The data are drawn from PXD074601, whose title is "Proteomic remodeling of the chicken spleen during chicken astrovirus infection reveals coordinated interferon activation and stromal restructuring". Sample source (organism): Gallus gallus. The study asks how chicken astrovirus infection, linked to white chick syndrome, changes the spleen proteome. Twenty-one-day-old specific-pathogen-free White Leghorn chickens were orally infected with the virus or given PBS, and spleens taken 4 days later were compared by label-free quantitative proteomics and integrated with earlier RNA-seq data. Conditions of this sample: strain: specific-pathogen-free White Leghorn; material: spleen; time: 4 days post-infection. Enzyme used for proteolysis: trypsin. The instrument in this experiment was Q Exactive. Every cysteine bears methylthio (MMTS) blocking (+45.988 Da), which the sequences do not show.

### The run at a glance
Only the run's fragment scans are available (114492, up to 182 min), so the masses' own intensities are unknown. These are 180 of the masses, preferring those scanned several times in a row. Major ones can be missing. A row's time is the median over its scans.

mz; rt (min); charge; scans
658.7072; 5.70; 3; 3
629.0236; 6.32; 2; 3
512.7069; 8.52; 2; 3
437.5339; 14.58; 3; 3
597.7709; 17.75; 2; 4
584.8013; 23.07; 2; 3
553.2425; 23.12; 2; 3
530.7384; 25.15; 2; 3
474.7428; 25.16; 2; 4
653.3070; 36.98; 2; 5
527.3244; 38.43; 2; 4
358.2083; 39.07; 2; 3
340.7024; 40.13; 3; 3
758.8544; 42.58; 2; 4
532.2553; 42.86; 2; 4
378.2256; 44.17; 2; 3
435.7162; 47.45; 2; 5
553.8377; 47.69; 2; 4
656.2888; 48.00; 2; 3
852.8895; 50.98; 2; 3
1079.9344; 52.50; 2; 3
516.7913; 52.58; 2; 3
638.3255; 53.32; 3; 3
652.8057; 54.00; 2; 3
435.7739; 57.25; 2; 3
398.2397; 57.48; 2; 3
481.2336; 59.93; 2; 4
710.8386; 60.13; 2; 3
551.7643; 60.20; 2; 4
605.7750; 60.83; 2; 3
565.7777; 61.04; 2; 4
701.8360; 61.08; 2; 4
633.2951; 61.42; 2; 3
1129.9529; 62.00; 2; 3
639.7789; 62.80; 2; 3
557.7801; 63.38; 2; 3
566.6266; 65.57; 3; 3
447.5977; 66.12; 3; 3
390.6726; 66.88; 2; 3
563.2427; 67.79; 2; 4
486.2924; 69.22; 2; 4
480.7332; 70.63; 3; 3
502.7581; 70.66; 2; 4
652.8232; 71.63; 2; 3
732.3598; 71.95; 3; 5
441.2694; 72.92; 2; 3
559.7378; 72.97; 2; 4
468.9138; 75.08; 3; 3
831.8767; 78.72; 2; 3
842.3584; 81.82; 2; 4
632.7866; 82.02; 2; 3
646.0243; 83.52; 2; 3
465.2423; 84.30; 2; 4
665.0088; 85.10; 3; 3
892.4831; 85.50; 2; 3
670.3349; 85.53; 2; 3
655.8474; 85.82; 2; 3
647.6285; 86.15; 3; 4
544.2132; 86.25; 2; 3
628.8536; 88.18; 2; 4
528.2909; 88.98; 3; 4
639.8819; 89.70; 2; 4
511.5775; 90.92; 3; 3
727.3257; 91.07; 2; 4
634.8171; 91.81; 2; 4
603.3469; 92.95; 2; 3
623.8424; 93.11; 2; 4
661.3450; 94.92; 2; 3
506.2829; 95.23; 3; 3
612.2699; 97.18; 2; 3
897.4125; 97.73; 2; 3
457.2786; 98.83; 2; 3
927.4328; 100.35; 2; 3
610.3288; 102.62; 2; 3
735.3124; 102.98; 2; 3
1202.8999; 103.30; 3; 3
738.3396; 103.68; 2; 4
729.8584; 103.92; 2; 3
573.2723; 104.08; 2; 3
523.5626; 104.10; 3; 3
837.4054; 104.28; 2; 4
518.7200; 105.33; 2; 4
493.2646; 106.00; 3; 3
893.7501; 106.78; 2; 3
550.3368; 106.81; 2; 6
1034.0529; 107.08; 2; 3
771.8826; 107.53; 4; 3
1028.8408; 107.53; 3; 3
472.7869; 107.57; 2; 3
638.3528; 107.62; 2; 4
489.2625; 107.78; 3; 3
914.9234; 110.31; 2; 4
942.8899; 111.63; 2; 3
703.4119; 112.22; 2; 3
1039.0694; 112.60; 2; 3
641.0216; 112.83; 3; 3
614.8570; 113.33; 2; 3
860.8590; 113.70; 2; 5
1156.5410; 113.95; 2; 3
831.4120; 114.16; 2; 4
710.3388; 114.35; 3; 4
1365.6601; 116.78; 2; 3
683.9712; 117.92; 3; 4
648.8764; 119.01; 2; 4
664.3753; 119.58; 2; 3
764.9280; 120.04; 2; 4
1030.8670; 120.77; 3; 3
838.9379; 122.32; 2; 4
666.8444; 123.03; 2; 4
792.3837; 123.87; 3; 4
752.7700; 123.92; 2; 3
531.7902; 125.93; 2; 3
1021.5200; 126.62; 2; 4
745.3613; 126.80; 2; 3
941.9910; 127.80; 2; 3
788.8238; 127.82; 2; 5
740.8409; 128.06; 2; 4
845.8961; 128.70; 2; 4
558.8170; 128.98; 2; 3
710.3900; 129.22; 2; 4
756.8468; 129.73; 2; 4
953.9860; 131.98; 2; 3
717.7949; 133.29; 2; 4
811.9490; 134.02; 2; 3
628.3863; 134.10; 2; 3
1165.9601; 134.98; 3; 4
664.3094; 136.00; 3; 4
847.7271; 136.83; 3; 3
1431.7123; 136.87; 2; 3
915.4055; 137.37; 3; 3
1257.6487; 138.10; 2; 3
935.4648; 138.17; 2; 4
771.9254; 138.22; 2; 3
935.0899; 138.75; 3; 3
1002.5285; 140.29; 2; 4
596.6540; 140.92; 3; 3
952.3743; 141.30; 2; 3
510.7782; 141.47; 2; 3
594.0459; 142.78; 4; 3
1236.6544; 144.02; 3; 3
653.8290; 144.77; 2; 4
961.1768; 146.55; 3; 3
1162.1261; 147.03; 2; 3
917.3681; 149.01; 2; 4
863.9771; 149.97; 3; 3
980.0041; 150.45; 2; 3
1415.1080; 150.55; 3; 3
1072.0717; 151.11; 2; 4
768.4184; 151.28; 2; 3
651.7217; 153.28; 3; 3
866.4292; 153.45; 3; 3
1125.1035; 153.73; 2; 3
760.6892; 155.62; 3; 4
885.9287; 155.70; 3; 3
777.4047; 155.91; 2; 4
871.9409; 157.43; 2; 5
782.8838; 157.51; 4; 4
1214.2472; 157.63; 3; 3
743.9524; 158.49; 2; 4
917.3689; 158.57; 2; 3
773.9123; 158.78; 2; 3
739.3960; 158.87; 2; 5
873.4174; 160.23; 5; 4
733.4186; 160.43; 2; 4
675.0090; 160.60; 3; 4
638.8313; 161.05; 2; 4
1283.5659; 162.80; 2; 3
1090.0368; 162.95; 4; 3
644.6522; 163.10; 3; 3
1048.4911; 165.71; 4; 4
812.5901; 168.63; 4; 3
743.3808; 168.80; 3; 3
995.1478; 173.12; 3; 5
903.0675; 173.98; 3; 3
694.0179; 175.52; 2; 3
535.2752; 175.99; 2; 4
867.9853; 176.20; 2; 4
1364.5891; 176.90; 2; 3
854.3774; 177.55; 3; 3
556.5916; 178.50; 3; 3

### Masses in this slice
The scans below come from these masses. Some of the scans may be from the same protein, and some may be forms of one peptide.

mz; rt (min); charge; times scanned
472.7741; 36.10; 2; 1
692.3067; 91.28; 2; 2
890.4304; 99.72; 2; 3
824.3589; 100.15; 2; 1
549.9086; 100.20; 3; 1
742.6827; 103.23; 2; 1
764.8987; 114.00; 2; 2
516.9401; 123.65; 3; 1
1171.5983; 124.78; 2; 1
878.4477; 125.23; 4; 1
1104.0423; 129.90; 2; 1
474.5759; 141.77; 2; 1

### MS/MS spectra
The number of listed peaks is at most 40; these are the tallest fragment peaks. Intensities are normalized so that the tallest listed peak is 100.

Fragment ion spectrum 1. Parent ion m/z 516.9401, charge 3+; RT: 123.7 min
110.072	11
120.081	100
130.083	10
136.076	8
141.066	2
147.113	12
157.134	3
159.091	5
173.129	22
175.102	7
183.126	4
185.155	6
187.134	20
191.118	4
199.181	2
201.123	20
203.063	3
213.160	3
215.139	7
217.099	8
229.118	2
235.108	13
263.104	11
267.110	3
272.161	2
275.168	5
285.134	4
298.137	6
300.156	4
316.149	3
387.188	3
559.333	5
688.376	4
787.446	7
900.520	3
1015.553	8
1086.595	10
Sequences that fit:
1. FDSLADLVEHFKK (prob. 0.99)
Source protein: Tyrosine-protein phosphatase non-receptor type (PTPN6, A0A3Q2UCN1)
Annotated peaks:
- 147.113: y1
- 559.333: y4
- 688.376: y5
- 787.446: y6
- 900.520: y7
- 1015.553: y8
- 1086.595: y9
- 263.104: b2
- 235.108: a2
- 173.129: SL-CO internal
- 201.123: SL internal
- 213.160: LV internal
- 229.118: DL internal
- 267.110: EH internal
- 272.161: SLA internal
- 285.134: HF internal
- 298.137: DSL-H2O internal
- 300.156: LAD internal
- 316.149: DSL internal
- 387.188: DSLA internal
- 110.072: imm H
- 120.081: imm F

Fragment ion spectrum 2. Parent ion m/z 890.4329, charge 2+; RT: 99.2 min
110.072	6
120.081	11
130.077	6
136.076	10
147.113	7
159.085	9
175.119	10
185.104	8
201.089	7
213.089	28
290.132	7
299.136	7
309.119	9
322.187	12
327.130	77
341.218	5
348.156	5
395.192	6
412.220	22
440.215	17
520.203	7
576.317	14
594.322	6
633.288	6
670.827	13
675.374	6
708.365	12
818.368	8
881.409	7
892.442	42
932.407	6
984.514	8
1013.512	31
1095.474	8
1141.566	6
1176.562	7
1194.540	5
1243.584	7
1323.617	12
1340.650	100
Sequences that fit:
1. DPNIPGSDYINANYVK (prob. 0.99)
Source protein: Tyrosine-protein phosphatase non-receptor type (PTPN6, A0A3Q2UCN1)
Annotated peaks:
- 147.113: y1
- 594.322: y5
- 708.365: y6
- 984.514: y8
- 1243.584: y11
- 1340.650: y12
- 670.827: y12 2+
- 213.089: b2
- 327.130: b3
- 440.215: b4
- 1323.617: y12-NH3
- 309.119: b3-H2O
- 299.136: a3
- 412.220: a4
- 520.203: PGSDY internal
- 633.288: PGSDYI internal
- 136.076: imm Y

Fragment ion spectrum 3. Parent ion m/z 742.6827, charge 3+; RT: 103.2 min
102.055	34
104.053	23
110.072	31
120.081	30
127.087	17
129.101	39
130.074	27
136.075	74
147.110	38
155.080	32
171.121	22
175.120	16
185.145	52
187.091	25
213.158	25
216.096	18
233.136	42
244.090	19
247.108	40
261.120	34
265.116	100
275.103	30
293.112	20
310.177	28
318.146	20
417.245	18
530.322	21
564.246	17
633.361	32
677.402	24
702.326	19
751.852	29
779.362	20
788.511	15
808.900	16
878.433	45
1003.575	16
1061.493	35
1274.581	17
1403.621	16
Sequences that fit:
1. EYGPYLVENVGEHDALEYK via the M+1 peak (prob. 0.90)
Source protein: Tyrosine-protein phosphatase non-receptor type (PTPN6, A0A3Q2UCN1)
Annotated peaks:
- 310.177: y2
- 1061.493: y9
- 1274.581: y11
- 1403.621: y12
- 702.326: y12 2+
- 751.852: y13 2+
- 293.112: b2
- 129.101: y1-H2O
- 275.103: b2-H2O
- 102.055: a1
- 265.116: a2
- 318.146: YGP internal
- 110.072: imm H
- 136.075: imm Y

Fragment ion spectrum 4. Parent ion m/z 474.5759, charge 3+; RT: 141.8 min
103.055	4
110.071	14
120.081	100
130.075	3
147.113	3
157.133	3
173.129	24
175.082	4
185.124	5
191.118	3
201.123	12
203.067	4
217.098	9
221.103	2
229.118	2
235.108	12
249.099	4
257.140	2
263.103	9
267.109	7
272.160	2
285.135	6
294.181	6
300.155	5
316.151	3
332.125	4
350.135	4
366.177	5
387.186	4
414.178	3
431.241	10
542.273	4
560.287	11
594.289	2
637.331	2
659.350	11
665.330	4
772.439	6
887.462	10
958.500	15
Sequences that fit:
1. FDSLADLVEHFK via the M+1 peak (prob. 0.99)
Source protein: Tyrosine-protein phosphatase non-receptor type (PTPN6, A0A3Q2UCN1)
Annotated peaks:
- 147.113: y1
- 294.181: y2
- 431.241: y3
- 560.287: y4
- 659.350: y5
- 772.439: y6
- 887.462: y7
- 958.500: y8
- 637.331: y11 2+
- 263.103: b2
- 350.135: b3
- 542.273: y4-H2O
- 332.125: b3-H2O
- 235.108: a2
- 173.129: SL-CO internal
- 201.123: SL internal
- 203.067: DS internal
- 229.118: DL internal
- 249.099: EH-H2O internal
- 257.140: HF-CO internal
- 267.109: EH internal
- 272.160: SLA internal
- 285.135: HF internal
- 300.155: LAD internal
- 316.151: DSL internal
- 366.177: VEH internal
- 387.186: DSLA internal
- 414.178: EHF internal
- 110.071: imm H
- 120.081: imm F

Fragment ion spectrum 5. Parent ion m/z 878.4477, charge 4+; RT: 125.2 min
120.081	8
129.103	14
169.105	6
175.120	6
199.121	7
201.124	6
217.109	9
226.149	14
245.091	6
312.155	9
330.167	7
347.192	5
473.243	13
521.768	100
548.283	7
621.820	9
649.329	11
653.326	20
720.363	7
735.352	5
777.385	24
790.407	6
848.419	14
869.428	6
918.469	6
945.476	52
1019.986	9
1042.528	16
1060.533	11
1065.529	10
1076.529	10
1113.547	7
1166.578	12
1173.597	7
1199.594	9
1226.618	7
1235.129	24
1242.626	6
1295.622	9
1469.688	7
Sequences that fit:
1. ESLSKPGDFVLSVLTDQPKPGSDAPPAGATSASGAR (prob. 0.90)
Source protein: Tyrosine-protein phosphatase non-receptor type (PTPN6, A0A3Q2UCN1)
Annotated peaks:
- 175.120: y1
- 548.283: y6
- 649.329: y7
- 720.363: y8
- 777.385: y9
- 848.419: y10
- 945.476: y11
- 473.243: y11 2+
- 1042.528: y12
- 521.768: y12 2+
- 1113.547: y13
- 1469.688: y17
- 735.352: y17 2+
- 1019.986: y22 2+
- 1076.529: y23 2+
- 330.167: b3
- 1060.533: b10
- 1173.597: b11
- 1199.594: b23 2+
- 1235.129: b24 2+
- 790.407: y18-H2O 2+
- 312.155: b3-H2O
- 1242.626: b12-H2O
- 621.820: b12-H2O 2+
- 1226.618: b24-NH3 2+
- 201.124: SL internal
- 120.081: imm F

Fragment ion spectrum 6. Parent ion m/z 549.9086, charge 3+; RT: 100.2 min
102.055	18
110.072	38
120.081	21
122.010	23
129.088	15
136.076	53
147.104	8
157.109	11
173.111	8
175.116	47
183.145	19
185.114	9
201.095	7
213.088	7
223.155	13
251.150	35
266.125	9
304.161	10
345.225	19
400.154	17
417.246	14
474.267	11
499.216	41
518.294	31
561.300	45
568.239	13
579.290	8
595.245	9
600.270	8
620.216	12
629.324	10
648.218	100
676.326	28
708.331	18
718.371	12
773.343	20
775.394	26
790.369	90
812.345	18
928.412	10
Sequences that fit:
1. HLCVCPINDSEAVR (prob. 0.99)
Source protein: Tyrosine-protein phosphatase non-receptor type (PTPN6, A0A3Q2UCN1)
Annotated peaks:
- 175.116: y1
- 345.225: y3
- 474.267: y4
- 561.300: y5
- 676.326: y6
- 790.369: y7
- 251.150: b2
- 499.216: b4
- 648.218: b5
- 157.109: y1-H2O
- 773.343: y7-NH3
- 223.155: a2
- 620.216: a5
- 102.055: imm E
- 110.072: imm H
Probable second peptide in the scan: IAGHAEEYGAETLER/3 at m/z 549.27, with y2 304.161, y3 417.246, y4 518.294, b6 579.290, b7 708.331, y6 718.371, y7 775.394, b9 928.412

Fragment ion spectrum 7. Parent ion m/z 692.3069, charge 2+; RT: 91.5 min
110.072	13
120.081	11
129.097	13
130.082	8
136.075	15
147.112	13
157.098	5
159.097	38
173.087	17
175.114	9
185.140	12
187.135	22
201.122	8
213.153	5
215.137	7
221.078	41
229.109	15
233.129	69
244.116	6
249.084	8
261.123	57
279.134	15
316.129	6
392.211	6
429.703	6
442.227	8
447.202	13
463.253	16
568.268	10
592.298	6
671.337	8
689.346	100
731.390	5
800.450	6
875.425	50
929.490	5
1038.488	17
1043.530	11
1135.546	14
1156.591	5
Sequences that fit:
1. CVPYWPEAGSTK (prob. 0.99)
Source protein: Tyrosine-protein phosphatase non-receptor type (PTPN6, A0A3Q2UCN1)
Annotated peaks:
- 147.112: y1
- 392.211: y4
- 463.253: y5
- 592.298: y6
- 689.346: y7
- 875.425: y8
- 1038.488: y9
- 1135.546: y10
- 568.268: y10 2+
- 671.337: y7-H2O
- 429.703: y8-NH3 2+
- 221.078: a2
- 233.129: PY-CO internal
- 261.123: PY internal
- 447.202: PYW internal
- 136.075: imm Y

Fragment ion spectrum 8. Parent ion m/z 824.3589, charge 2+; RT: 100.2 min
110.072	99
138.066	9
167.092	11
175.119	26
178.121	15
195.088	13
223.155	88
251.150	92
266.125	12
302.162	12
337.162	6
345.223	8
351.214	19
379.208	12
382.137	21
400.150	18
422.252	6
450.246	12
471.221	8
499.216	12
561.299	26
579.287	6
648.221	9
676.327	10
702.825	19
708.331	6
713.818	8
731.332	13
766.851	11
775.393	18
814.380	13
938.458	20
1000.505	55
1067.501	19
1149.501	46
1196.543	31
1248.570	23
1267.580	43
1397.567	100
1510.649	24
The same neutral mass as scan 6, at another charge and at about the same time. Shared peaks include scan 6's b2, b4, y1, y3, y5 and y6.
Sequences that fit:
1. HLCVCPINDSEAVR (prob. 0.99)
Source protein: Tyrosine-protein phosphatase non-receptor type (PTPN6, A0A3Q2UCN1)
Annotated peaks:
- 175.119: y1
- 345.223: y3
- 561.299: y5
- 676.327: y6
- 1000.505: y9
- 1149.501: y10
- 1248.570: y11
- 1397.567: y12
- 1510.649: y13
- 251.150: b2
- 400.150: b3
- 499.216: b4
- 382.137: b3-H2O
- 223.155: a2
- 471.221: a4
- 110.072: imm H
Probable second peptide in the scan: IAGHAEEYGAETLER/2 at m/z 823.39, with b4 379.208, b5 450.246, b6 579.287, b7 708.331, y7 775.393, y8 938.458, y9 1067.501, y10 1196.543, y11 1267.580

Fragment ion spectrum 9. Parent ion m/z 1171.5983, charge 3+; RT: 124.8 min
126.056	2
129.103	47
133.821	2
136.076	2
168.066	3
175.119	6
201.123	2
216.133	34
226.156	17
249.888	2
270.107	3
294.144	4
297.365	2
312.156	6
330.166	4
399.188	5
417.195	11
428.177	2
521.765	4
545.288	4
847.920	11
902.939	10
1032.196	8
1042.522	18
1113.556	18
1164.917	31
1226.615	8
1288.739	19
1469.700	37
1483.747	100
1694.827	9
Sequences that fit:
1. ESLSKPGDFVLSVLTDQPKPGSDAPPAGATSASGAR via the M+2 peak (prob. 0.60)
2. another sequence or form (prob. 0.40)
Source protein: Tyrosine-protein phosphatase non-receptor type (PTPN6, A0A3Q2UCN1), if the peptide is right
Annotated peaks:
- 175.119: y1
- 1042.522: y12
- 521.765: y12 2+
- 1113.556: y13
- 1469.700: y17
- 1694.827: y19
- 847.920: y19 2+
- 1483.747: y31 2+
- 330.166: b3
- 417.195: b4
- 545.288: b5
- 902.939: y20-H2O 2+
- 312.156: b3-H2O
- 399.188: b4-H2O
- 1226.615: b24-NH3 2+
- 1164.917: p-H2O 3+
- 201.123: SL internal
- 216.133: SK internal
- 270.107: PGD internal
- 428.177: PGSDA internal

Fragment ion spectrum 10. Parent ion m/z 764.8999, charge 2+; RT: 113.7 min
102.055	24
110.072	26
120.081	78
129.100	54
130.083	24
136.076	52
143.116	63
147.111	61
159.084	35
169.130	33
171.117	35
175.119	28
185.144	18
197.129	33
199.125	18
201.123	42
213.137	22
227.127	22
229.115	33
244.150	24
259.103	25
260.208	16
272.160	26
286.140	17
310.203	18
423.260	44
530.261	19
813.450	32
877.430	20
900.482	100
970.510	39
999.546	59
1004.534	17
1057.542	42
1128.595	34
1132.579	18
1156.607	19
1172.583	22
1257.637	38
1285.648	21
Sequences that fit:
1. TGIEEVSGSFVYLK (prob. 0.99)
Source protein: Tyrosine-protein phosphatase non-receptor type (PTPN6, A0A3Q2UCN1)
Annotated peaks:
- 147.111: y1
- 423.260: y3
- 813.450: y7
- 900.482: y8
- 999.546: y9
- 1128.595: y10
- 1257.637: y11
- 272.160: b3
- 102.055: imm E
- 120.081: imm F
- 136.076: imm Y

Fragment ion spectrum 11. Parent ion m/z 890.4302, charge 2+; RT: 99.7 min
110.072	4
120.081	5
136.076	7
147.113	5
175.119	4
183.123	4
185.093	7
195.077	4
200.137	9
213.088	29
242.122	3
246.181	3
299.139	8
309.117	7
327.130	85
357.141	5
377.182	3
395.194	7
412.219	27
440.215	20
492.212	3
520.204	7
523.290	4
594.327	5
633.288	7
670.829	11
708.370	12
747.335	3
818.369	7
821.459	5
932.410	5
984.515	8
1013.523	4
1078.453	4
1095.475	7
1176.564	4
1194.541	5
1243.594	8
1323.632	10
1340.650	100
Same precursor as scan 2. Recurring here: scan 2's b4, y1, y5, y6, y8, y11, y12 and y12 2+.
Sequences that fit:
1. DPNIPGSDYINANYVK (prob. 0.99)
Source protein: Tyrosine-protein phosphatase non-receptor type (PTPN6, A0A3Q2UCN1)
Annotated peaks:
- 147.113: y1
- 246.181: y2
- 523.290: y4
- 594.327: y5
- 708.370: y6
- 821.459: y7
- 984.515: y8
- 1243.594: y11
- 1340.650: y12
- 670.829: y12 2+
- 213.088: b2
- 327.130: b3
- 440.215: b4
- 1323.632: y12-NH3
- 195.077: b2-H2O
- 309.117: b3-H2O
- 185.093: a2
- 299.139: a3
- 412.219: a4
- 357.141: PGSD internal
- 377.182: NYV internal
- 520.204: PGSDY internal
- 633.288: PGSDYI internal
- 136.076: imm Y

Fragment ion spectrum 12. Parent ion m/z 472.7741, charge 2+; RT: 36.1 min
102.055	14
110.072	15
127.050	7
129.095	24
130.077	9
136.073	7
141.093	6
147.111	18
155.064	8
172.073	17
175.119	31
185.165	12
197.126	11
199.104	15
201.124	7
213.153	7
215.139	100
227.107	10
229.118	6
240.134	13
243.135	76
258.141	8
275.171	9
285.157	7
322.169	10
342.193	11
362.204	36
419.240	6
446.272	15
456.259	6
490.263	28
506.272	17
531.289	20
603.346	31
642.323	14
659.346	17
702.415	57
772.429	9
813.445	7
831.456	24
Sequences that fit:
1. LEVIQSQK (prob. 0.99)
Source protein: Tyrosine-protein phosphatase non-receptor type (PTPN6, A0A3Q2UCN1)
Annotated peaks:
- 147.111: y1
- 275.171: y2
- 362.204: y3
- 490.263: y4
- 603.346: y5
- 702.415: y6
- 831.456: y7
- 243.135: b2
- 813.445: y7-H2O
- 215.139: a2
- 201.124: EV-CO internal
- 229.118: EV internal
- 102.055: imm E

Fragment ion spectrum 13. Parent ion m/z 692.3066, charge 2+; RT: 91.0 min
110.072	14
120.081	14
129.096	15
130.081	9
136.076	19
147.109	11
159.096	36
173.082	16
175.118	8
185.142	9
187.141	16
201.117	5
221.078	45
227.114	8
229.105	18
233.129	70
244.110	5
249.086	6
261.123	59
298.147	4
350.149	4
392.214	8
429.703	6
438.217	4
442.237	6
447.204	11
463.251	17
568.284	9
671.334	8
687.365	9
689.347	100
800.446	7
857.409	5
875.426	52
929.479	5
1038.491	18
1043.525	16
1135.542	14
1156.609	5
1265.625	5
Same precursor as scan 7. The peaks in common include that scan's y4, y5, y7, y8, y9 and y10.
Sequences that fit:
1. CVPYWPEAGSTK (prob. 0.99)
Source protein: Tyrosine-protein phosphatase non-receptor type (PTPN6, A0A3Q2UCN1)
Annotated peaks:
- 392.214: y4
- 463.251: y5
- 689.347: y7
- 875.426: y8
- 438.217: y8 2+
- 1038.491: y9
- 1135.542: y10
- 671.334: y7-H2O
- 857.409: y8-H2O
- 429.703: y8-NH3 2+
- 221.078: a2
- 233.129: PY-CO internal
- 261.123: PY internal
- 350.149: YW internal
- 447.204: PYW internal
- 136.076: imm Y

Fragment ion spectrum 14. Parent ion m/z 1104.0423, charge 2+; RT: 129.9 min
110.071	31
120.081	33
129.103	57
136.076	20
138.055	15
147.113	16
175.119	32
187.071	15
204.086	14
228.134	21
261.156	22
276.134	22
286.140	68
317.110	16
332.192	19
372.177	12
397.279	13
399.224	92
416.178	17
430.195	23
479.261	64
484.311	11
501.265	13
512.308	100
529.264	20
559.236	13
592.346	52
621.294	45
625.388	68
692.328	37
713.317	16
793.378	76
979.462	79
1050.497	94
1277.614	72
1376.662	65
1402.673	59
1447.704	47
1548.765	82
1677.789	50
Sequences that fit: unidentified

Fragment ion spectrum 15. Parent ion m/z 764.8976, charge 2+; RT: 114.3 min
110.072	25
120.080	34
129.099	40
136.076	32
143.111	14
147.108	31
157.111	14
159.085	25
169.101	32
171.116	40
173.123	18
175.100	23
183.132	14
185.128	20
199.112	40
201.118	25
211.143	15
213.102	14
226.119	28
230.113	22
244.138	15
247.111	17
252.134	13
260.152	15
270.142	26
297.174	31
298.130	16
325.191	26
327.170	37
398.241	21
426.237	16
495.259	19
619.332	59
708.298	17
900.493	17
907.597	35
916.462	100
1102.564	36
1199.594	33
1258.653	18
Sequences that fit:
1. TGIEEVSGSFVYLK (prob. 0.60)
2. TPAGVSVPAEPLLCK via the M+1 peak (prob. 0.20)
3. another sequence or form (prob. 0.20)
Source protein: Tyrosine-protein phosphatase non-receptor type (PTPN6, A0A3Q2UCN1), if the peptide is right
Annotated peaks under the best match:
- 900.493: y8
- 120.080: imm F
- 136.076: imm Y

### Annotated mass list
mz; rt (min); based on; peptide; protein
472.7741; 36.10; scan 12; LEVIQSQK; PTPN6
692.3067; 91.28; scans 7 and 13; CVPYWPEAGSTK; PTPN6
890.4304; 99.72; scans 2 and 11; DPNIPGSDYINANYVK; PTPN6
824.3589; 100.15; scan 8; HLCVCPINDSEAVR; PTPN6
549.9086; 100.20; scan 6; HLCVCPINDSEAVR; PTPN6
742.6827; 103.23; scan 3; EYGPYLVENVGEHDALEYK via the M+1 peak; PTPN6
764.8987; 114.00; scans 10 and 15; TGIEEVSGSFVYLK; PTPN6
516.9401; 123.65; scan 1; FDSLADLVEHFKK; PTPN6
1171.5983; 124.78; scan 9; ESLSKPGDFVLSVLTDQPKPGSDAPPAGATSASGAR via the M+2 peak (uncertain); PTPN6, if the peptide is right
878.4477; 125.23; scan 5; ESLSKPGDFVLSVLTDQPKPGSDAPPAGATSASGAR; PTPN6
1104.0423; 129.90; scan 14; not assigned; -
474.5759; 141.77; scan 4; FDSLADLVEHFK via the M+1 peak; PTPN6

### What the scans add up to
- Scans 1, 2, 3, 4, 5, 6, 7, 8, 10, 11, 12 and 13: 9 peptides of Tyrosine-protein phosphatase non-receptor type (PTPN6, A0A3Q2UCN1). These scans cover residues 139-174, 197-223, 306-321, 374-404, 407-420 and 536-543 of its 606 residues. Scans 9 and 15 may belong here too.